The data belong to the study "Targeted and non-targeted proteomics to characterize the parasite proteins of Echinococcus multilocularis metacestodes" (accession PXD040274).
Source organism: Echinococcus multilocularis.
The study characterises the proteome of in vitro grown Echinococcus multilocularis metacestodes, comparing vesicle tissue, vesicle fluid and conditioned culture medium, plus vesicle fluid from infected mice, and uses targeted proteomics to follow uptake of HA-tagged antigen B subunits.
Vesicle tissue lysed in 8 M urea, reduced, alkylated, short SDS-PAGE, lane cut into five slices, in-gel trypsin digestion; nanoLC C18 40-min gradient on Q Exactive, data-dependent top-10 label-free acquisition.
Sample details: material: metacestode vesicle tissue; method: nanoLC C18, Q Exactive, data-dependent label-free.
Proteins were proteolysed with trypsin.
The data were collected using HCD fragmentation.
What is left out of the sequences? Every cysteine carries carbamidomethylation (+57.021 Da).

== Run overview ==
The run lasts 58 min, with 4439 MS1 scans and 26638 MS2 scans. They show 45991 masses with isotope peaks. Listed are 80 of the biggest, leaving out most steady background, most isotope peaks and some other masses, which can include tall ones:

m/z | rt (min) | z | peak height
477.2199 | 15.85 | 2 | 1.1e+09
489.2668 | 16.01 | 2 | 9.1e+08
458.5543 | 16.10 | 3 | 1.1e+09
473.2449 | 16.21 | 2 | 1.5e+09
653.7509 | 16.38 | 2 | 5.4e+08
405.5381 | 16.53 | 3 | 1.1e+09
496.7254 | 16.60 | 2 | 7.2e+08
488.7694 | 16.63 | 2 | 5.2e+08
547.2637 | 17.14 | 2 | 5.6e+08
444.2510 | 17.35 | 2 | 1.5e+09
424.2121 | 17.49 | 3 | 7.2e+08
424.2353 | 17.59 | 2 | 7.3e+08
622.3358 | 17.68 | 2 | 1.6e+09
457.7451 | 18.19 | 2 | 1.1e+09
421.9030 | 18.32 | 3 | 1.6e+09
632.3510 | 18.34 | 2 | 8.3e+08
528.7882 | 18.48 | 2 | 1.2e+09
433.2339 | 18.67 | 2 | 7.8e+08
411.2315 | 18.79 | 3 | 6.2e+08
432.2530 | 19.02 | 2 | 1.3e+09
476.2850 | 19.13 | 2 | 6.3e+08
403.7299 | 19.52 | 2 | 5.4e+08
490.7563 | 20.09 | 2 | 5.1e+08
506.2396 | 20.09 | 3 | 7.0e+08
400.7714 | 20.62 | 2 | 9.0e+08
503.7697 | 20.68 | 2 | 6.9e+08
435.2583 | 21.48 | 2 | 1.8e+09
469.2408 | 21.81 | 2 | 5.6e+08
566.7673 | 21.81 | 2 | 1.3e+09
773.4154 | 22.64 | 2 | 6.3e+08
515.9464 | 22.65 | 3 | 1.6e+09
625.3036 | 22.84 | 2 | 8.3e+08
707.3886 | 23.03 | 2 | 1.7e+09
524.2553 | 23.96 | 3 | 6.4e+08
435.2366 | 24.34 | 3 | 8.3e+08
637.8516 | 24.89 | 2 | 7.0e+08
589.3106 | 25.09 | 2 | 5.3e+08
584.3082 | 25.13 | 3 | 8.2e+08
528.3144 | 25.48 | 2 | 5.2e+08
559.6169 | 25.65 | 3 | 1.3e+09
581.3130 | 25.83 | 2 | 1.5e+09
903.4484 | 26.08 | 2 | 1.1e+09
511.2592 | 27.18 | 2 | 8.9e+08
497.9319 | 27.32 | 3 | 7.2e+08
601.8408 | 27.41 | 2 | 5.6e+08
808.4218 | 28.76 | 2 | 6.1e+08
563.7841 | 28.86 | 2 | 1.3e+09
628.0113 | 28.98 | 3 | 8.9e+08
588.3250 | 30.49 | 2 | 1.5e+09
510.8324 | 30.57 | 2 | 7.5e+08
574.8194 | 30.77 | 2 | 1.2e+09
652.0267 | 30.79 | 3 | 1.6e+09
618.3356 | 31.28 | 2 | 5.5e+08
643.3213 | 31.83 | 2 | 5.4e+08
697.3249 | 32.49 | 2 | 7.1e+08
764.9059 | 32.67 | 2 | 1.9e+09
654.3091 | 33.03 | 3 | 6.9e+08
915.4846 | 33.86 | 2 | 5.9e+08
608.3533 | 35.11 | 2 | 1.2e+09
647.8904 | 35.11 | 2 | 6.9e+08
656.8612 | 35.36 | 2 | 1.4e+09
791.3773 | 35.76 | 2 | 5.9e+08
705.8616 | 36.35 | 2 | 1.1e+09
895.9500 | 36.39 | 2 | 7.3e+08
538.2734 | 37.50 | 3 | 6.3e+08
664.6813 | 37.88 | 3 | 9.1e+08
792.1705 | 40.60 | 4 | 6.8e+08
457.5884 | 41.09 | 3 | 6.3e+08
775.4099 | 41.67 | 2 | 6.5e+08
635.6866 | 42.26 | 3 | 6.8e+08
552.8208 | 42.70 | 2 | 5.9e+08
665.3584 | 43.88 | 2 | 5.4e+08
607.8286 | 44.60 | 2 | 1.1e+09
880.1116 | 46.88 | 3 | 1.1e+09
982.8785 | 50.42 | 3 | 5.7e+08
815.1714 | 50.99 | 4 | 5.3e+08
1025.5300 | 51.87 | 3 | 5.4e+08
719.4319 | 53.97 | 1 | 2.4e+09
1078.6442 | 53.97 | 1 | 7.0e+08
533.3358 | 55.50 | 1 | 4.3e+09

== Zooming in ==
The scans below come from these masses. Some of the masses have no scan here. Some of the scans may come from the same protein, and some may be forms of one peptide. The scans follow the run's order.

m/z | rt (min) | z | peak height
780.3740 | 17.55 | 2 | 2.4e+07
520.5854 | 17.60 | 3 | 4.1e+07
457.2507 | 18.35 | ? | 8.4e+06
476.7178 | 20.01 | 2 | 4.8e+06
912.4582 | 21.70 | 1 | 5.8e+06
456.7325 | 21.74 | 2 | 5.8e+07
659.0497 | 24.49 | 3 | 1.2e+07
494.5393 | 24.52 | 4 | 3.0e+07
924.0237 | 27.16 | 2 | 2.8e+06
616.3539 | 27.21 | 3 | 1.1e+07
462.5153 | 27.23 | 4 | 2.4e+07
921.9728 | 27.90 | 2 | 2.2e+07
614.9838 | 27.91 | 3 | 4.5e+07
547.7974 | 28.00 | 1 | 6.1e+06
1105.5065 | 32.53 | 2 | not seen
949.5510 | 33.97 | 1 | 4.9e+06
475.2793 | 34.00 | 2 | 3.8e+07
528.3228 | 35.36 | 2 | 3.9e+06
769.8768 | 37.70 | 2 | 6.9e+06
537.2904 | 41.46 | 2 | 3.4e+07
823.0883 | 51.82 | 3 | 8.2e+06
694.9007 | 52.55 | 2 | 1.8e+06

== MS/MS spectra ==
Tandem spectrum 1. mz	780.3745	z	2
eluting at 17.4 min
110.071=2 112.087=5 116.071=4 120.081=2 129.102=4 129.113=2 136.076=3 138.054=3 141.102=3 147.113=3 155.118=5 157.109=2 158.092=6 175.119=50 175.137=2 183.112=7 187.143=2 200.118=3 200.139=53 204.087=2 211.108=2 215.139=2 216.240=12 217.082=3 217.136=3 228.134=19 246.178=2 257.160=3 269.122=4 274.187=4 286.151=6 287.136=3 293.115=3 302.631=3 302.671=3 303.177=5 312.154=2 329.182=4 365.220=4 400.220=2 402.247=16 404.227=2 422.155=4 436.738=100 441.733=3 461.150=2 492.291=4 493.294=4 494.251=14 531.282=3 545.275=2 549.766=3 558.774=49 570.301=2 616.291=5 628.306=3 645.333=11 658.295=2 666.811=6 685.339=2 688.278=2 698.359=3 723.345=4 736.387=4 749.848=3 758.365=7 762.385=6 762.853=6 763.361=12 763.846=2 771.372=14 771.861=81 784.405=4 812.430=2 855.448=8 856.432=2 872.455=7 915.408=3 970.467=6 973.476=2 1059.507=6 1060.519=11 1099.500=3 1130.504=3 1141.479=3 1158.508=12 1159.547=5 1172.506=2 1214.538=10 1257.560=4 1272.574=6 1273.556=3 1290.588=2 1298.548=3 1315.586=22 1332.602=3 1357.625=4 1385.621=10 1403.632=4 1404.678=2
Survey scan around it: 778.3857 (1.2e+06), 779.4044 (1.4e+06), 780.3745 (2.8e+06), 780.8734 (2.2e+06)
Ranking: {"NITDEDARNEVQR": "99%"}
What each peak is:
- 112.087: R-NH3 immonium
- 129.113: R immonium
- 157.109: y1-H2O
- 158.092: y1-NH3
- 175.119: y1
- 187.143: int. IT-CO
- 200.139: a2
- 211.108: b2-NH3
- 215.139: int. IT
- 217.082: int. TD
- 228.134: b2
- 286.151: y2-NH3
- 303.177: y2
- 312.154: b3-NH3
- 329.182: b3
- 402.247: y3
- 436.738: y7²⁺
- 461.150: int. TDED
- 494.251: y8²⁺
- 531.282: y4
- 549.766: y9-H2O²⁺
- 558.774: y9²⁺
- 616.291: y10²⁺
- 628.306: y5-NH3
- 645.333: y5
- 658.295: y11-NH3²⁺
- 666.811: y11²⁺
- 688.278: b6
- 723.345: y12²⁺
- 771.372: precursor-H2O²⁺
- 771.861: precursor-NH3²⁺
- 784.405: y6-NH3
- 855.448: y7-NH3
- 872.455: y7
- 915.408: b8
- 970.467: y8-NH3
- 1099.500: y9-NH3
- 1130.504: a10
- 1141.479: b10-NH3
- 1158.508: b10
- 1214.538: y10-NH3
- 1257.560: b11
- 1315.586: y11-NH3
- 1332.602: y11
- 1357.625: a12
- 1385.621: b12

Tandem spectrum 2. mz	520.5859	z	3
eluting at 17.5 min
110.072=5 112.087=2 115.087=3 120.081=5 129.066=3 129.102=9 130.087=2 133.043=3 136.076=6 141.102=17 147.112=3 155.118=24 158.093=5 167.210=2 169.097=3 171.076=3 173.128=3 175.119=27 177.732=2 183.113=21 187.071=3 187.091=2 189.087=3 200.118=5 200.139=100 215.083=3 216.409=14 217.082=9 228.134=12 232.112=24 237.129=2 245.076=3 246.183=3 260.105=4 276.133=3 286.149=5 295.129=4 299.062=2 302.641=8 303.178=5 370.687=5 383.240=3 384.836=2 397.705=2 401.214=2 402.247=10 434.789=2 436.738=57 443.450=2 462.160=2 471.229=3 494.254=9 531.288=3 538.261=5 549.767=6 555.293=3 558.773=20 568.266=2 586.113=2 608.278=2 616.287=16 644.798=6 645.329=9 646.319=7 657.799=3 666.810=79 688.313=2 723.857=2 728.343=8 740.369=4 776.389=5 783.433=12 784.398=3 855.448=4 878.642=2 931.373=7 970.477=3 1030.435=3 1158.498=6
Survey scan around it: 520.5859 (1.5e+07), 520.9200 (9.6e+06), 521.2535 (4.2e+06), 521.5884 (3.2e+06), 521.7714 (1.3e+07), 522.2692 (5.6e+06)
Same neutral mass as scan 1, at another charge and at about the same time. The peaks in common include scan 1's y3, y4, y5, y7²⁺, y8²⁺, y9²⁺, y10²⁺ and y11²⁺.
Ranking: {"NITDEDARNEVQR": "99%"}
What each peak is:
- 112.087: R-NH3 immonium
- 158.093: y1-NH3
- 175.119: y1
- 187.071: int. DA
- 189.087: int. TD-CO
- 200.139: a2
- 217.082: int. TD
- 228.134: b2
- 245.076: int. DE
- 286.149: y2-NH3
- 303.178: y2
- 402.247: y3
- 436.738: y7²⁺
- 471.229: int. ARNE
- 494.254: y8²⁺
- 531.288: y4
- 549.767: y9-H2O²⁺
- 558.773: y9²⁺
- 616.287: y10²⁺
- 645.329: y5
- 657.799: y11-H2O²⁺
- 666.810: y11²⁺
- 855.448: y7-NH3
- 970.477: y8-NH3
- 1158.498: b10

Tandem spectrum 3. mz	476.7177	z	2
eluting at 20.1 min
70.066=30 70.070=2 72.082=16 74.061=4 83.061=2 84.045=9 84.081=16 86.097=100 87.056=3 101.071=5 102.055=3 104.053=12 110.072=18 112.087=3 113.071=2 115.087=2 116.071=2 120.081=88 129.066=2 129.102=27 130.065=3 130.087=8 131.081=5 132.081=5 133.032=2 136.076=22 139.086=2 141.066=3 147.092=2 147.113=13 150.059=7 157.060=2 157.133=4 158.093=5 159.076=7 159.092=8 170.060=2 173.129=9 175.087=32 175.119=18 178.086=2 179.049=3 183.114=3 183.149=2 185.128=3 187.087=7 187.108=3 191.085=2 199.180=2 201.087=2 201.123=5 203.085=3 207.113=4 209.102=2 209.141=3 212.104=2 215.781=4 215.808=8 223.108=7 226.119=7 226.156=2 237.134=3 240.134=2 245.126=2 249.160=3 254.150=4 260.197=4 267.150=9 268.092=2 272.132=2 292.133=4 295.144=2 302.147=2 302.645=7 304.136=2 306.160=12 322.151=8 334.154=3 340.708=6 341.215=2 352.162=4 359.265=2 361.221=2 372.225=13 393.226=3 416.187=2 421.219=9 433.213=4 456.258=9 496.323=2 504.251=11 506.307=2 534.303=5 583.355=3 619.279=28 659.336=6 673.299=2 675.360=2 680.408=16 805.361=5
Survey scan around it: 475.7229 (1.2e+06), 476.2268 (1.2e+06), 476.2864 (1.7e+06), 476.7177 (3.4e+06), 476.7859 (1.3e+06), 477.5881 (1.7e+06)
Ranking: {"FWDANGSR": "99%"}
What each peak is:
- 87.056: N immonium
- 112.087: R-NH3 immonium
- 120.081: F immonium
- 158.093: y1-NH3
- 159.092: W immonium
- 175.119: y1
- 245.126: y2-NH3
- 302.147: y3-NH3
- 306.160: a2
- 334.154: b2
- 416.187: y4-NH3
- 433.213: y4
- 504.251: y5
- 619.279: y6
- 805.361: y7
Likely co-fragmented peptide: ASLPSHVLK (2+), giving y1 147.113, b2 159.076, y2 260.197, y3 359.265, y4 496.323, y5 583.355, y6 680.408

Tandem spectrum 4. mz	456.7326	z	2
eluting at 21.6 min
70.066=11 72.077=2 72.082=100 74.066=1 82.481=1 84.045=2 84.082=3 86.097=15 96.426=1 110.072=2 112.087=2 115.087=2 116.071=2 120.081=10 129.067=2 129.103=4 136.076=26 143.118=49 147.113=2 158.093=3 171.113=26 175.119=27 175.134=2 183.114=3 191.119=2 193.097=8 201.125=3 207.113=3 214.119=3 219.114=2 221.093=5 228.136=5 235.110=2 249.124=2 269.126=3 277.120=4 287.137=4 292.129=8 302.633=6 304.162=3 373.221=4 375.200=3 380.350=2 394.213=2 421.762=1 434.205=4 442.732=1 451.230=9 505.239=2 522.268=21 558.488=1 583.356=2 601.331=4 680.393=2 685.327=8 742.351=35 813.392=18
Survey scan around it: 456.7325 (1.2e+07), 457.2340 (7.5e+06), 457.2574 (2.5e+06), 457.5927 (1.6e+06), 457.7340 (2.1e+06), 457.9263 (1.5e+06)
Ranking: {"VAGYAFER": "99%"}
What each peak is:
- 72.082: V immonium
- 84.045: E-H2O immonium
- 112.087: R-NH3 immonium
- 120.081: F immonium
- 129.067: int. AG
- 136.076: Y immonium
- 143.118: a2
- 158.093: y1-NH3
- 171.113: b2
- 175.119: y1
- 191.119: int. AF-CO
- 193.097: int. GY-CO
- 207.113: int. YA-CO
- 219.114: int. AF
- 221.093: int. GY
- 228.136: b3
- 235.110: int. YA
- 249.124: int. FE-CO
- 277.120: int. FE
- 287.137: y2-NH3
- 292.129: int. AGY
- 304.162: y2
- 434.205: y3-NH3
- 451.230: y3
- 505.239: y4-NH3
- 522.268: y4
- 685.327: y5
- 742.351: y6
- 813.392: y7

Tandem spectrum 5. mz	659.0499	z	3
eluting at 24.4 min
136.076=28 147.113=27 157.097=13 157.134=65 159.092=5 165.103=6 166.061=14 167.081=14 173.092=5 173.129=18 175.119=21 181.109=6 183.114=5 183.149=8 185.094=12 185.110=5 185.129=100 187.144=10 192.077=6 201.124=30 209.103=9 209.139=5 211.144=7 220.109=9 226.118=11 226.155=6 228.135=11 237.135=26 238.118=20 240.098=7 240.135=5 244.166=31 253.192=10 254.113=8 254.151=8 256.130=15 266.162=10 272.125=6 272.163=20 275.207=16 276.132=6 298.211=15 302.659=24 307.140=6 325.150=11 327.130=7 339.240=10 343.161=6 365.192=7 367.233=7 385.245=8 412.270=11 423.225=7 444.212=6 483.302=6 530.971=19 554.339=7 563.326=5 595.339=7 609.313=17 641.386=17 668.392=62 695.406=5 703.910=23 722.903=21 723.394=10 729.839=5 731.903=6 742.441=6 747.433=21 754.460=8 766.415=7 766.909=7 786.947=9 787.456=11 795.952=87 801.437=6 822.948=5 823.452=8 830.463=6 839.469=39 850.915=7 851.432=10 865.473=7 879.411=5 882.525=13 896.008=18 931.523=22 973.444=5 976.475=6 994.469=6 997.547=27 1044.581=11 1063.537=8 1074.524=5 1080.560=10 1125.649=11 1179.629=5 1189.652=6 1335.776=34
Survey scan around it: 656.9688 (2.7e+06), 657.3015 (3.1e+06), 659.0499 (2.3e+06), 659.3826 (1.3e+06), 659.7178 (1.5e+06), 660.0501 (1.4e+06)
Ranking: {"IALSPSAPLKDQLSAAHKK": "99%"}
What each peak is:
- 147.113: y1
- 157.097: int. SP-CO
- 157.134: a2
- 167.081: int. SP-H2O
- 173.129: int. LS-CO
- 181.109: int. AH-CO
- 183.114: int. LS-H2O
- 183.149: int. PL-CO
- 185.094: int. SP
- 185.129: b2
- 201.124: int. LS
- 209.103: int. AH
- 211.144: int. PL
- 238.118: int. PSA-H2O
- 254.113: int. SPS-H2O
- 254.151: int. ALS-H2O
- 256.130: int. PSA
- 266.162: int. HK
- 272.125: int. SPS
- 272.163: int. ALS
- 275.207: y2
- 298.211: b3
- 339.240: int. PLK
- 343.161: int. SPSA
- 367.233: b4-H2O
- 385.245: b4
- 412.270: y3
- 444.212: int. DQLS
- 483.302: y4
- 554.339: y5
- 563.326: y10²⁺
- 668.392: y12²⁺
- 695.406: y13-NH3²⁺
- 703.910: y13²⁺
- 747.433: y14²⁺
- 754.460: y7
- 786.947: y15-H2O²⁺
- 795.952: y15²⁺
- 830.463: y16-H2O²⁺
- 839.469: y16²⁺
- 882.525: y8
- 896.008: y17²⁺
- 931.523: y18²⁺
- 997.547: y9
- 1125.649: y10
- 1335.776: y12
Likely co-fragmented peptide: VHQESLTVFEK (2+), giving b2 237.135, b3 365.192, y3 423.225, y7 823.452, y9 1080.560

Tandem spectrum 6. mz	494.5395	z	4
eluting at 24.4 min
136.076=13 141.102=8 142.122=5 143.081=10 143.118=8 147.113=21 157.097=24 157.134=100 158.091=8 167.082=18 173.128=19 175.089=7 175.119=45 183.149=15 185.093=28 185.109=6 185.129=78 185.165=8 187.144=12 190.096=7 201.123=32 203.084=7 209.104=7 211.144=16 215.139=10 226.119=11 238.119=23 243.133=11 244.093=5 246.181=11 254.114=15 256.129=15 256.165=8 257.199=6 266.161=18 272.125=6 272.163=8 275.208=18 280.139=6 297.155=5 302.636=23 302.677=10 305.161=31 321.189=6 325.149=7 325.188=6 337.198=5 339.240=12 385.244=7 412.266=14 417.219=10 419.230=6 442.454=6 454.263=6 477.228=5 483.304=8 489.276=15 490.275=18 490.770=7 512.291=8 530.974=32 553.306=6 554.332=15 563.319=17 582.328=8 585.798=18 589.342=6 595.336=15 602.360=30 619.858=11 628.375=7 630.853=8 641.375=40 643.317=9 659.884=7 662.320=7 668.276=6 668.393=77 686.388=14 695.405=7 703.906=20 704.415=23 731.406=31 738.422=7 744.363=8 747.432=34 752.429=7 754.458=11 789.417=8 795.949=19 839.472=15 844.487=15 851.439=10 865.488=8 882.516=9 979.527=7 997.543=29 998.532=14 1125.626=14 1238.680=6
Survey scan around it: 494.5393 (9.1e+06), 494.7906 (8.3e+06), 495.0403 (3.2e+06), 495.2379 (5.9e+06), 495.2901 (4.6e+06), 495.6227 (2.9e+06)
Same neutral mass as scan 5, at another charge and at about the same time. The peaks in common include scan 5's y9, y10, y10²⁺, y12²⁺, y13²⁺, y14²⁺, y15²⁺ and y16²⁺.
Ranking: {"IALSPSAPLKDQLSAAHKK": "99%"}
What each peak is:
- 143.081: int. AA
- 147.113: y1
- 157.097: int. SP-CO
- 157.134: a2
- 167.082: int. SP-H2O
- 173.128: int. LS-CO
- 183.149: int. PL-CO
- 185.093: int. SP
- 185.129: b2
- 201.123: int. LS
- 209.104: int. AH
- 211.144: int. PL
- 238.119: int. PSA-H2O
- 244.093: int. DQ
- 254.114: int. SPS-H2O
- 256.129: int. PSA
- 257.199: y2-H2O
- 266.161: int. HK
- 272.125: int. SPS
- 272.163: int. ALS
- 275.208: y2
- 280.139: int. AAH
- 321.189: y6²⁺
- 337.198: int. AHK
- 339.240: int. PLK
- 385.244: b4
- 412.266: y3
- 454.263: int. PLKD
- 483.304: y4
- 490.275: precursor-NH3⁴⁺
- 490.770: y9-NH3²⁺
- 530.974: y15³⁺
- 554.332: y5
- 563.319: y10²⁺
- 582.328: int. PLKDQ
- 619.858: y11²⁺
- 641.375: y6
- 659.884: y12-NH3²⁺
- 668.393: y12²⁺
- 695.405: y13-NH3²⁺
- 703.906: y13²⁺
- 738.422: b15-NH3²⁺
- 747.432: y14²⁺
- 754.458: y7
- 795.949: y15²⁺
- 839.472: y16²⁺
- 865.488: y8-NH3
- 882.516: y8
- 979.527: y9-H2O
- 997.543: y9
- 1125.626: y10

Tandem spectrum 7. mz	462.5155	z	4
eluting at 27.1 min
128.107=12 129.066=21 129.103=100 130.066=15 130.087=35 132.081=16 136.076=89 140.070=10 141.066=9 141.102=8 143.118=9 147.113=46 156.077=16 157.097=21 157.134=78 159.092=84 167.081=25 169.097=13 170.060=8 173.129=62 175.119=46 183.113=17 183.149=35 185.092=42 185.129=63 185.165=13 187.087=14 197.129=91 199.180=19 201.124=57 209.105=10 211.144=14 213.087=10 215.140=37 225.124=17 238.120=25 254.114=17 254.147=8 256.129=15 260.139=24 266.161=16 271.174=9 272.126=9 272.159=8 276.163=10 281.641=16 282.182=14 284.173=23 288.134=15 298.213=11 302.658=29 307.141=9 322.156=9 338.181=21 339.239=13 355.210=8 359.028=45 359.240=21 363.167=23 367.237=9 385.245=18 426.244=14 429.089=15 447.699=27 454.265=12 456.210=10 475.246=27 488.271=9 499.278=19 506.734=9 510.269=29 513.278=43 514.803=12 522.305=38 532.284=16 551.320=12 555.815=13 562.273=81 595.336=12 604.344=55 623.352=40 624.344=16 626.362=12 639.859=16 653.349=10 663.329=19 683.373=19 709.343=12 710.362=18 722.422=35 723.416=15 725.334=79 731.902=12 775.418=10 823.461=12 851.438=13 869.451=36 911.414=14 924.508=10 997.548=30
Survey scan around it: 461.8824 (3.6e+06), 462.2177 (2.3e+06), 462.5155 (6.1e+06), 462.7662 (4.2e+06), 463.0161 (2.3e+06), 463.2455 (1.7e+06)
Against scan 5, the neutral mass is about 128.09 Da lighter. Recurring here: that scan's b2, b3, b4 and y1. Shifted by that mass: scan 5's y3 to 284.173 (y2 here), y4 to 355.210 (y3 here), y5 to 426.244 (y4 here), y7 to 626.362 (y6 here), y9 to 869.451 (y8 here).
Ranking: {"IALSPSAPLKDQLSAAHK": "99%"}
What each peak is:
- 129.103: y1-H2O
- 130.087: y1-NH3
- 147.113: y1
- 157.134: a2
- 185.129: b2
- 238.120: int. PSA-H2O
- 254.114: int. SPS-H2O
- 256.129: int. PSA
- 266.161: y2-H2O
- 272.126: int. SPS
- 272.159: int. ALS
- 282.182: int. APL
- 284.173: y2
- 298.213: b3
- 338.181: y3-NH3
- 339.239: int. PLK
- 355.210: y3
- 367.237: b4-H2O
- 385.245: b4
- 426.244: y4
- 454.265: int. PLKD
- 488.271: y14³⁺
- 499.278: y9²⁺
- 513.278: y5
- 551.320: b6-H2O
- 555.815: y10²⁺
- 595.336: y11-H2O²⁺
- 604.344: y11²⁺
- 626.362: y6
- 639.859: y12²⁺
- 683.373: y13²⁺
- 731.902: y14²⁺
- 775.418: y15²⁺
- 823.461: y16-NH3²⁺
- 851.438: y8-H2O
- 869.451: y8
- 997.548: y9

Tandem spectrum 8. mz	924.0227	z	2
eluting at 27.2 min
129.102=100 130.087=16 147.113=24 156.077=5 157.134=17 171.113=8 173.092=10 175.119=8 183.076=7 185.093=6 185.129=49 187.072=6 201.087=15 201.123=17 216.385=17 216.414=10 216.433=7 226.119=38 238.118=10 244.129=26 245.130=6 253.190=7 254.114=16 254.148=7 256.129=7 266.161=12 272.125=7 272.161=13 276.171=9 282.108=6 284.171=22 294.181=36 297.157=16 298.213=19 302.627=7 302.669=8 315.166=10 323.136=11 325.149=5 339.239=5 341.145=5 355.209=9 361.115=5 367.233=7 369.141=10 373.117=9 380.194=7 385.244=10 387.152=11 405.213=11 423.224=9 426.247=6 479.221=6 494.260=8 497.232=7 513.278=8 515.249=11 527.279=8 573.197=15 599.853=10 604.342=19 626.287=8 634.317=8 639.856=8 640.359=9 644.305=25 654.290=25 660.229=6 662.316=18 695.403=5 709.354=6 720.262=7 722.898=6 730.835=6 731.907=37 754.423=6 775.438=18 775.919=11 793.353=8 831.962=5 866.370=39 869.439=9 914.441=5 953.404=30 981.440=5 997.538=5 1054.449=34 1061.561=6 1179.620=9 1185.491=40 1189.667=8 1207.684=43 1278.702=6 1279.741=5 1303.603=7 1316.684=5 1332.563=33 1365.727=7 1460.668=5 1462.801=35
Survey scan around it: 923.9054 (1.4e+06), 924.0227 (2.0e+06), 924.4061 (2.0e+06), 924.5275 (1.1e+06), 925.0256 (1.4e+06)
The same neutral mass as scan 7, at another charge and at about the same time. The peaks in common include scan 7's y3, y4, y5, y8, y9, y11²⁺, y12²⁺ and y14²⁺.
Ranking: {"IALSPSAPLKDQLSAAHK": "99%"}
What each peak is:
- 129.102: y1-H2O
- 130.087: y1-NH3
- 147.113: y1
- 157.134: a2
- 185.129: b2
- 238.118: int. PSA-H2O
- 254.114: int. SPS-H2O
- 254.148: int. ALS-H2O
- 256.129: int. PSA
- 266.161: y2-H2O
- 272.125: int. SPS
- 272.161: int. ALS
- 284.171: y2
- 298.213: b3
- 339.239: int. PLK
- 355.209: y3
- 367.233: b4-H2O
- 385.244: b4
- 426.247: y4
- 513.278: y5
- 604.342: y11²⁺
- 639.856: y12²⁺
- 640.359: b7
- 722.898: y14-H2O²⁺
- 731.907: y14²⁺
- 754.423: y7
- 831.962: y16²⁺
- 869.439: y8
- 997.538: y9
- 1189.667: y11-H2O
- 1207.684: y11
- 1278.702: y12
- 1365.727: y13
- 1462.801: y14

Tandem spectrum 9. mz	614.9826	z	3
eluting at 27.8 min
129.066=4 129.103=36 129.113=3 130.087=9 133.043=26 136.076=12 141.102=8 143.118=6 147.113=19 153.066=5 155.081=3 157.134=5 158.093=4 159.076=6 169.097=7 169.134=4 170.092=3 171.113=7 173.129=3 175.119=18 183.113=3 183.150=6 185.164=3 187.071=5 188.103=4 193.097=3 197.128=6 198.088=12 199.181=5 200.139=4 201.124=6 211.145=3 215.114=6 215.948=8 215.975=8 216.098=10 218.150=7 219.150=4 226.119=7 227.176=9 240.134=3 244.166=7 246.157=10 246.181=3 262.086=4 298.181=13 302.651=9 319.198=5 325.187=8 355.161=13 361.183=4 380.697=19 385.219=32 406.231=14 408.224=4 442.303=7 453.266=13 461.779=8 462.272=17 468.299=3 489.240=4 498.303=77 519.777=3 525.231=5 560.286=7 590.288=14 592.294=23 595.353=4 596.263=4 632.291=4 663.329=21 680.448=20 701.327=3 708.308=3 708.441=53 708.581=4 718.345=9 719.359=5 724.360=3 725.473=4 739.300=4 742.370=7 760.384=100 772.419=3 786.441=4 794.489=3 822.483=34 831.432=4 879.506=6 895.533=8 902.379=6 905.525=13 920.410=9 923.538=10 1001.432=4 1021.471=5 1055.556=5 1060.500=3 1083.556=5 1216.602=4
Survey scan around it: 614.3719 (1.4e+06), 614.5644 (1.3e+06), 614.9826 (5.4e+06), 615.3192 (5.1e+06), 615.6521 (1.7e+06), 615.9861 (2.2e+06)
Ranking: {"RLDLPLNTCPAGESTAK": "99%"}
What each peak is:
- 129.066: int. AG
- 129.103: y1-H2O
- 129.113: a1
- 130.087: y1-NH3
- 133.043: C(cam) immonium
- 141.102: int. PA-CO
- 147.113: y1
- 159.076: int. GE-CO
- 169.097: int. PA
- 183.150: int. LP-CO
- 187.071: int. GE
- 188.103: int. NT-CO
- 198.088: int. NT-H2O
- 200.139: y2-H2O
- 201.124: y2-NH3
- 211.145: int. LP
- 216.098: int. NT
- 218.150: y2
- 226.119: int. PAG
- 262.086: int. TC
- 298.181: b5²⁺
- 319.198: y3
- 325.187: int. PLN
- 355.161: int. PAGE
- 380.697: y8²⁺
- 385.219: b3
- 406.231: y4
- 453.266: b8-H2O²⁺
- 462.272: b8²⁺
- 498.303: b4
- 592.294: y6
- 595.353: b5
- 663.329: y7
- 680.448: a6
- 708.441: b6
- 719.359: b13²⁺
- 742.370: y8-H2O
- 760.384: y8
- 794.489: a7
- 822.483: b7
- 895.533: a8
- 905.525: b8-H2O
- 920.410: y9
- 923.538: b8
- 1021.471: y10
- 1083.556: b9

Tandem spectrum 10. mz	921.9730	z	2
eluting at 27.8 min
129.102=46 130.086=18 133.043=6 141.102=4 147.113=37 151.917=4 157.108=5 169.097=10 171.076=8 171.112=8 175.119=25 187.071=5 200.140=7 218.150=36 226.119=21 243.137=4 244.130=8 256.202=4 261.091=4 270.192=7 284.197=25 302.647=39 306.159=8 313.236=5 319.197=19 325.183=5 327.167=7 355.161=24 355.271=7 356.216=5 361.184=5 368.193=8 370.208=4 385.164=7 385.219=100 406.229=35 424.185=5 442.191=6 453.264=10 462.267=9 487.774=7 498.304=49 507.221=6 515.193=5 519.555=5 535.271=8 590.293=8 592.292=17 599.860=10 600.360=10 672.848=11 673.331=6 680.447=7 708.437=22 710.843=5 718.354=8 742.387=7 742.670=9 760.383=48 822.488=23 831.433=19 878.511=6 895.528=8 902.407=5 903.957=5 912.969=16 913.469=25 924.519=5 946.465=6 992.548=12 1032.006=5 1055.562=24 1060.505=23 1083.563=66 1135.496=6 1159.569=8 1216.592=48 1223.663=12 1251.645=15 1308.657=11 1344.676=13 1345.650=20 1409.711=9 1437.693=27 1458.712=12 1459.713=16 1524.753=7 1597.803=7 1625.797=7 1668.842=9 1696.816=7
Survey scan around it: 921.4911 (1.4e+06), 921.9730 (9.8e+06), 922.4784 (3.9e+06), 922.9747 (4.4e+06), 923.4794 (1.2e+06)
Same neutral mass as scan 9, at another charge and at about the same time. Shared peaks include that scan's b8²⁺, b9, y1, y2, y3, y4, y6 and y8.
Ranking: {"RLDLPLNTCPAGESTAK": "99%"}
What each peak is:
- 129.102: y1-H2O
- 130.086: y1-NH3
- 133.043: C(cam) immonium
- 141.102: int. PA-CO
- 147.113: y1
- 169.097: int. PA
- 187.071: int. GE
- 200.140: y2-H2O
- 218.150: y2
- 226.119: int. PAG
- 270.192: b2
- 319.197: y3
- 355.161: int. PAGE
- 368.193: b3-NH3
- 385.219: b3
- 406.229: y4
- 442.191: int. PAGES
- 453.264: b8-H2O²⁺
- 462.267: b8²⁺
- 498.304: b4
- 535.271: y5
- 592.292: y6
- 673.331: y13²⁺
- 680.447: a6
- 708.437: b6
- 710.843: b13-NH3²⁺
- 742.387: y8-H2O
- 760.383: y8
- 822.488: b7
- 902.407: y9-H2O
- 912.969: precursor-H2O²⁺
- 913.469: precursor-NH3²⁺
- 1055.562: a9
- 1083.563: b9
- 1135.496: y11
- 1223.663: a11
- 1251.645: b11
- 1308.657: b12
- 1345.650: y13
- 1409.711: a13
- 1437.693: b13
- 1458.712: y14
- 1459.713: y14 13C
- 1524.753: b14
- 1597.803: a15
- 1625.797: b15
- 1668.842: y16-H2O
- 1696.816: b16

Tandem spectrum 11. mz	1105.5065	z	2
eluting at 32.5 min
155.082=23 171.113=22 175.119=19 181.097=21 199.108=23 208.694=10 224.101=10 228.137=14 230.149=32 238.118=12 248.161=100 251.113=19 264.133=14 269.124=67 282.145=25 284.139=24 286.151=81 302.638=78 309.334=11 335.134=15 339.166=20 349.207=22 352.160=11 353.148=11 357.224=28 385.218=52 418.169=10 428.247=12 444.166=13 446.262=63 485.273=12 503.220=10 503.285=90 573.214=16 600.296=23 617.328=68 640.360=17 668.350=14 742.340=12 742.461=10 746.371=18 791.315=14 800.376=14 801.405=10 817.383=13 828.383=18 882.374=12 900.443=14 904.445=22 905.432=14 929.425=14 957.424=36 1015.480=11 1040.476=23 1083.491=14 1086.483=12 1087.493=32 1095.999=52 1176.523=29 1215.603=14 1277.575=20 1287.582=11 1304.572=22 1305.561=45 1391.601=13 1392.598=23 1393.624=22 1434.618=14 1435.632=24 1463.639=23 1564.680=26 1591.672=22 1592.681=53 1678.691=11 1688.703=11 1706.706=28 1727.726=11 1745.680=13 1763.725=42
Ranking: {"ERVPWCEFAESAENGPTTK with an M+2 precursor": "60%", "ERVPWCEFAESAEN[Deamidated]GPTTK with an M+1 precursor": "40%"}
The 1 Da shift has two readings: isotope or deamidation.
What each peak is, assuming the first:
- 155.082: int. GP
- 171.113: int. PT-CO
- 181.097: int. PT-H2O
- 199.108: int. PT
- 230.149: y2-H2O
- 248.161: y2
- 269.124: b2-NH3
- 284.139: int. PW
- 286.151: b2
- 349.207: y3
- 357.224: a3
- 385.218: b3
- 428.247: y4-H2O
- 446.262: y4
- 485.273: y5-H2O
- 503.285: y5
- 573.214: int. PWCE
- 600.296: y6-NH3
- 617.328: y6
- 640.360: a5
- 668.350: b5
- 746.371: y7
- 791.315: int. PWCEFA
- 800.376: y8-NH3
- 828.383: b6
- 904.445: y9
- 929.425: a7
- 957.424: b7
- 1015.480: y10-H2O
- 1086.483: b8-H2O
- 1087.493: y11-NH3
- 1095.999: precursor-NH3²⁺
- 1304.572: b10
- 1391.601: b11
- 1392.598: b11 13C
- 1591.672: b13
- 1592.681: b13 13C
- 1688.703: b14-NH3

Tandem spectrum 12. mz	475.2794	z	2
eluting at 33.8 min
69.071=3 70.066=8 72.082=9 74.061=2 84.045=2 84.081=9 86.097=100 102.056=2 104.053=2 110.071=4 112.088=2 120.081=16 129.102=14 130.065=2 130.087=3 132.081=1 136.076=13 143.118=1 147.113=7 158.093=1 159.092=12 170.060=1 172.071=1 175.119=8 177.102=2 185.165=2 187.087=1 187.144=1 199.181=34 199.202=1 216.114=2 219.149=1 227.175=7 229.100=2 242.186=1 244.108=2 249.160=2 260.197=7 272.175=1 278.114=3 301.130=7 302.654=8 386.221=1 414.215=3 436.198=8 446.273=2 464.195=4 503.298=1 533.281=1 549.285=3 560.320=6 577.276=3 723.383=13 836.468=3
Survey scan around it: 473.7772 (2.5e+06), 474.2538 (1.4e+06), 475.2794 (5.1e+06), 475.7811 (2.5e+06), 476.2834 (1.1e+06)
Ranking: {"ILYGGWLK": "99%"}
What each peak is:
- 84.081: K-NH3 immonium
- 86.097: L/I immonium
- 129.102: y1-H2O
- 130.087: y1-NH3
- 136.076: Y immonium
- 147.113: y1
- 159.092: W immonium
- 199.181: a2
- 216.114: int. GW-CO
- 227.175: b2
- 242.186: y2-H2O
- 244.108: int. GW
- 260.197: y2
- 278.114: int. YGG
- 301.130: int. GGW
- 414.215: int. GGWL
- 446.273: y3
- 464.195: int. YGGW
- 503.298: y4
- 560.320: y5
- 723.383: y6
- 836.468: y7

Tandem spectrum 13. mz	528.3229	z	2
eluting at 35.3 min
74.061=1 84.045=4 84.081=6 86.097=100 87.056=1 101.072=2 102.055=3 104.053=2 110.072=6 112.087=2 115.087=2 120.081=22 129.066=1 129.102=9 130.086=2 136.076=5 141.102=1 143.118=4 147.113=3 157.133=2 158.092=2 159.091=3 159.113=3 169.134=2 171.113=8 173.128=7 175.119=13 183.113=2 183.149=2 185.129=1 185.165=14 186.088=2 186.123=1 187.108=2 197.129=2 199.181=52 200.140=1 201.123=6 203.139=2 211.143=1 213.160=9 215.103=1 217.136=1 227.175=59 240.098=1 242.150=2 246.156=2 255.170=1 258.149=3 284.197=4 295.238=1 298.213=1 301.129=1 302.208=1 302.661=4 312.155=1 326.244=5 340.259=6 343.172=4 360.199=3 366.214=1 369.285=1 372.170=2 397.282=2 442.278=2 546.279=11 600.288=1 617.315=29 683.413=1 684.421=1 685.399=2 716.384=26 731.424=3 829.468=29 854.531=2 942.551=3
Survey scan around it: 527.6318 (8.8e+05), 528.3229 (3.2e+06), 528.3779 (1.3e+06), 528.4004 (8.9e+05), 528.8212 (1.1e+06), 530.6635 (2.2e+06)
Ranking: {"ILLVAWNAR": "99%"}
What each peak is:
- 86.097: L/I immonium
- 87.056: N immonium
- 112.087: R-NH3 immonium
- 143.118: int. VA-CO
- 158.092: y1-NH3
- 159.091: W immonium
- 171.113: int. VA
- 175.119: y1
- 185.165: int. LV-CO
- 186.088: int. NA
- 199.181: a2
- 213.160: int. LV
- 227.175: b2
- 246.156: y2
- 284.197: int. LVA
- 301.129: int. WN
- 326.244: int. LLV
- 340.259: b3
- 343.172: y3-NH3
- 360.199: y3
- 372.170: int. AWN
- 397.282: int. LLVA
- 546.279: y4
- 600.288: y5-NH3
- 617.315: y5
- 716.384: y6
- 829.468: y7
- 942.551: y8

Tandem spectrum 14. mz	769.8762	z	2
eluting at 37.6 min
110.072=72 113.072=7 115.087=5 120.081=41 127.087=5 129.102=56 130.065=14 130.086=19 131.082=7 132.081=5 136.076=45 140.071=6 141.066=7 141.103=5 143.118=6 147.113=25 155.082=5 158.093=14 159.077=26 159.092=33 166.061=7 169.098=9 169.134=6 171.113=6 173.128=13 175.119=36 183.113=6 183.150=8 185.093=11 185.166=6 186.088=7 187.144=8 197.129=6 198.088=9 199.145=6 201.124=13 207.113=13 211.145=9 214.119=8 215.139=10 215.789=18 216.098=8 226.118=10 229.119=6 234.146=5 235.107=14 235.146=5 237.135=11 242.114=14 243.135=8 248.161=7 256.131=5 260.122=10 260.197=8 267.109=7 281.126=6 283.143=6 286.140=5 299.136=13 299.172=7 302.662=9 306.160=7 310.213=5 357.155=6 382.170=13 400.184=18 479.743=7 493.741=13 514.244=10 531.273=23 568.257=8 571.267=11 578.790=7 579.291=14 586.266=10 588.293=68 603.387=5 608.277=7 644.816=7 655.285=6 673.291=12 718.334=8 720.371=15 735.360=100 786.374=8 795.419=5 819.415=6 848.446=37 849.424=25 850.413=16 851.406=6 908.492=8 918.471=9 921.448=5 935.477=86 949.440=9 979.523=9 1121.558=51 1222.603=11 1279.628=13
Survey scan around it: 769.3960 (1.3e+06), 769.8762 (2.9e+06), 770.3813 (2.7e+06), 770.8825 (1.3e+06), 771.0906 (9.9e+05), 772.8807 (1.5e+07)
Ranking: {"TGTGTWSIFGPQMR": "99%"}
What each peak is:
- 120.081: F immonium
- 127.087: int. GP-CO
- 131.082: a2
- 141.066: b2-H2O
- 155.082: int. GP
- 158.093: y1-NH3
- 159.077: b2
- 159.092: W immonium
- 173.128: int. SI-CO
- 175.119: y1
- 183.113: int. SI-H2O
- 198.088: int. GTG-H2O
- 201.124: int. SI
- 216.098: int. GTG
- 226.118: int. PQ
- 242.114: b3-H2O
- 260.122: b3
- 283.143: int. GPQ
- 299.136: b4-H2O
- 306.160: y2
- 400.184: b5-H2O
- 514.244: y4-NH3
- 531.273: y4
- 571.267: y5-NH3
- 586.266: b6-H2O
- 588.293: y5
- 673.291: b7-H2O
- 718.334: y6-NH3
- 735.360: y6
- 786.374: b8-H2O
- 848.446: y7
- 935.477: y8
- 1121.558: y9
- 1222.603: y10
- 1279.628: y11

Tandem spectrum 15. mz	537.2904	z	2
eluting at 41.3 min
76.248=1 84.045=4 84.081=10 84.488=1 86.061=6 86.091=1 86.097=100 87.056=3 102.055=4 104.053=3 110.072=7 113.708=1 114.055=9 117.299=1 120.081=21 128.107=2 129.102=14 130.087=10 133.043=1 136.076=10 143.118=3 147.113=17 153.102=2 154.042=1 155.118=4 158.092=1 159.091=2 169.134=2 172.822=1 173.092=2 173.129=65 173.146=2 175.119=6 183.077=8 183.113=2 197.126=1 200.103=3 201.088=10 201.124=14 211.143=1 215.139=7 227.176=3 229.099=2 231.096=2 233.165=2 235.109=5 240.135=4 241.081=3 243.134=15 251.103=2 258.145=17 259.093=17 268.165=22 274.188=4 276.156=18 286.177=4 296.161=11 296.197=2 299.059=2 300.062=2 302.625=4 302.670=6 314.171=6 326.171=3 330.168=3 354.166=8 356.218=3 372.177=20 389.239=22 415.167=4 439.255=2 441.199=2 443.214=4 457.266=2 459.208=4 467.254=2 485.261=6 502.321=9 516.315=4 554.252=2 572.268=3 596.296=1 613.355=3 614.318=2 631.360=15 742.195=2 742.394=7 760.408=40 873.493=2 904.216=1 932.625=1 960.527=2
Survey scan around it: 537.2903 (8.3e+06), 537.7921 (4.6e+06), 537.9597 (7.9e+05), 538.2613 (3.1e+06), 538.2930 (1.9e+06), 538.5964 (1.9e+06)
Ranking: {"[Acetyl]-ASIEEILEK": "99%"}
What each peak is:
- 84.045: E-H2O immonium
- 84.081: K-NH3 immonium
- 86.061: a1
- 86.097: L/I immonium
- 102.055: E immonium
- 114.055: b1
- 129.102: y1-H2O
- 130.087: y1-NH3
- 147.113: y1
- 173.092: a2
- 173.129: int. SI-CO
- 183.077: b2-H2O
- 183.113: int. SI-H2O
- 201.088: b2
- 201.124: int. SI
- 215.139: int. IE-CO
- 227.176: int. IL
- 231.096: int. EE-CO
- 241.081: int. EE-H2O
- 243.134: int. IE
- 258.145: y2-H2O
- 259.093: int. EE
- 276.156: y2
- 286.177: a3
- 296.161: b3-H2O
- 314.171: b3
- 330.168: int. SIE
- 354.166: int. IEE-H2O
- 356.218: int. EIL
- 372.177: int. IEE
- 389.239: y3
- 443.214: b4
- 459.208: int. SIEE
- 485.261: int. IEEI
- 502.321: y4
- 554.252: b5-H2O
- 613.355: y5-H2O
- 631.360: y5
- 742.394: y6-H2O
- 760.408: y6
- 873.493: y7
- 960.527: y8

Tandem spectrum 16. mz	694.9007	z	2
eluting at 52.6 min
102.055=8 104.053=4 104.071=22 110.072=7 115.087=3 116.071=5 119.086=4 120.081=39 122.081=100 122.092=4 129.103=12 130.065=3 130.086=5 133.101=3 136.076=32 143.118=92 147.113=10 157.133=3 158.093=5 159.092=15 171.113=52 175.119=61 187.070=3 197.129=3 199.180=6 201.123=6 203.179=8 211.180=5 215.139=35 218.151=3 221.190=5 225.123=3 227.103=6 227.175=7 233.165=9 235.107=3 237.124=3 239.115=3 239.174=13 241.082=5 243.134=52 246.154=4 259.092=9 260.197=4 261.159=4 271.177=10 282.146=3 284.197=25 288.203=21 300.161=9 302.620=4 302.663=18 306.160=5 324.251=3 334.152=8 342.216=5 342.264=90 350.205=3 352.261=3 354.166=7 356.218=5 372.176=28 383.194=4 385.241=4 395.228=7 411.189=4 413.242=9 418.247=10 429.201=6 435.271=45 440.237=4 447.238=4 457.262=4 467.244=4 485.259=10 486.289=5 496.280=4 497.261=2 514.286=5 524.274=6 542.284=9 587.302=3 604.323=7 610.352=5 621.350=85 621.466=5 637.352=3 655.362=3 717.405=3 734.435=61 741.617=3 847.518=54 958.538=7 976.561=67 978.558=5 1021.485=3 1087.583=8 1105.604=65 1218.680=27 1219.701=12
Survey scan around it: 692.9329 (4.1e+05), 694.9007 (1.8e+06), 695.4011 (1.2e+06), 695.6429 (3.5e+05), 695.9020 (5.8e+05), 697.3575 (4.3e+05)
Ranking: {"GILEELLWFIR": "99%"}
What each peak is:
- 102.055: E immonium
- 120.081: F immonium
- 143.118: a2
- 158.093: y1-NH3
- 159.092: W immonium
- 171.113: b2
- 175.119: y1
- 199.180: int. IL-CO
- 215.139: int. LE-CO
- 225.123: int. LE-H2O
- 227.175: int. IL
- 233.165: int. FI-CO
- 241.082: int. EE-H2O
- 243.134: int. LE
- 259.092: int. EE
- 261.159: int. FI
- 271.177: y2-NH3
- 284.197: b3
- 288.203: y2
- 306.160: int. WF-CO
- 334.152: int. WF
- 354.166: int. LEE-H2O
- 356.218: int. ILE
- 372.176: int. LEE
- 385.241: a4
- 395.228: b4-H2O
- 413.242: b4
- 418.247: y3-NH3
- 435.271: y3
- 447.238: int. LWF
- 485.259: int. ILEE
- 514.286: a5
- 524.274: b5-H2O
- 542.284: b5
- 604.323: y4-NH3
- 621.350: y4
- 637.352: b6-H2O
- 655.362: b6
- 717.405: y5-NH3
- 734.435: y5
- 847.518: y6
- 976.561: y7
- 1087.583: y8-H2O
- 1105.604: y8
- 1218.680: y9

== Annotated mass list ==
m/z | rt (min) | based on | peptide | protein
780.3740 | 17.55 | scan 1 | NITDEDARNEVQR | Beta-ureidopropionase (A0A068XZC7)
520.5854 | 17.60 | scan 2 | NITDEDARNEVQR | Beta-ureidopropionase (A0A068XZC7)
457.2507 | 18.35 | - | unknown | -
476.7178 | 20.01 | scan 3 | FWDANGSR | Thymidylate synthase (A0A087W269)
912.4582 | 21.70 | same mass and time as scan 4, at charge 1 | VAGYAFER | Beta-ureidopropionase (A0A068XZC7)
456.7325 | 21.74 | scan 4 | VAGYAFER | Beta-ureidopropionase (A0A068XZC7)
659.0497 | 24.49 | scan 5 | IALSPSAPLKDQLSAAHKK | Beta-ureidopropionase (A0A068XZC7)
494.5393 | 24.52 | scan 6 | IALSPSAPLKDQLSAAHKK | Beta-ureidopropionase (A0A068XZC7)
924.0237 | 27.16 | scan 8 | IALSPSAPLKDQLSAAHK | Beta-ureidopropionase (A0A068XZC7)
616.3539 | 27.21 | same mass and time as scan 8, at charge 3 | IALSPSAPLKDQLSAAHK | Beta-ureidopropionase (A0A068XZC7)
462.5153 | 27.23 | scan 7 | IALSPSAPLKDQLSAAHK | Beta-ureidopropionase (A0A068XZC7)
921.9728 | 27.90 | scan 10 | RLDLPLNTCPAGESTAK | Beta-ureidopropionase (A0A068XZC7)
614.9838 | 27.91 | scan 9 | RLDLPLNTCPAGESTAK | Beta-ureidopropionase (A0A068XZC7)
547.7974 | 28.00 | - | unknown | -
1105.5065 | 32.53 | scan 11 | ERVPWCEFAESAENGPTTK with an M+2 precursor (uncertain) | Beta-ureidopropionase (A0A068XZC7)
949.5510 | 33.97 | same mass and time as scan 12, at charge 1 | ILYGGWLK | Beta-ureidopropionase (A0A068XZC7)
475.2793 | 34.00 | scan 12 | ILYGGWLK | Beta-ureidopropionase (A0A068XZC7)
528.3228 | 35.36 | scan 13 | ILLVAWNAR | Thymidylate synthase (A0A087W269)
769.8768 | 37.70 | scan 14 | TGTGTWSIFGPQMR | Thymidylate synthase (A0A087W269)
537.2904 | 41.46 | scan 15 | [Acetyl]-ASIEEILEK | Beta-ureidopropionase (A0A068XZC7)
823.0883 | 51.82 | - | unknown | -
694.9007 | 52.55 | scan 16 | GILEELLWFIR | Thymidylate synthase (A0A087W269)

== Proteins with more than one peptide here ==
- Scans 1, 2, 4, 5, 6, 7, 8, 9, 10, 11, 12 and 15: 8 peptides of Beta-ureidopropionase (EmuJ_000482700, A0A068XZC7). These scans cover residues 2-56, 76-94 and 126-144 of its 377 residues.
- Scans 3, 13, 14 and 16: 4 peptides of Thymidylate synthase (EmuJ_000260100, A0A087W269). These scans cover residues 70-83, 103-113, 128-135 and 197-205 of its 333 residues.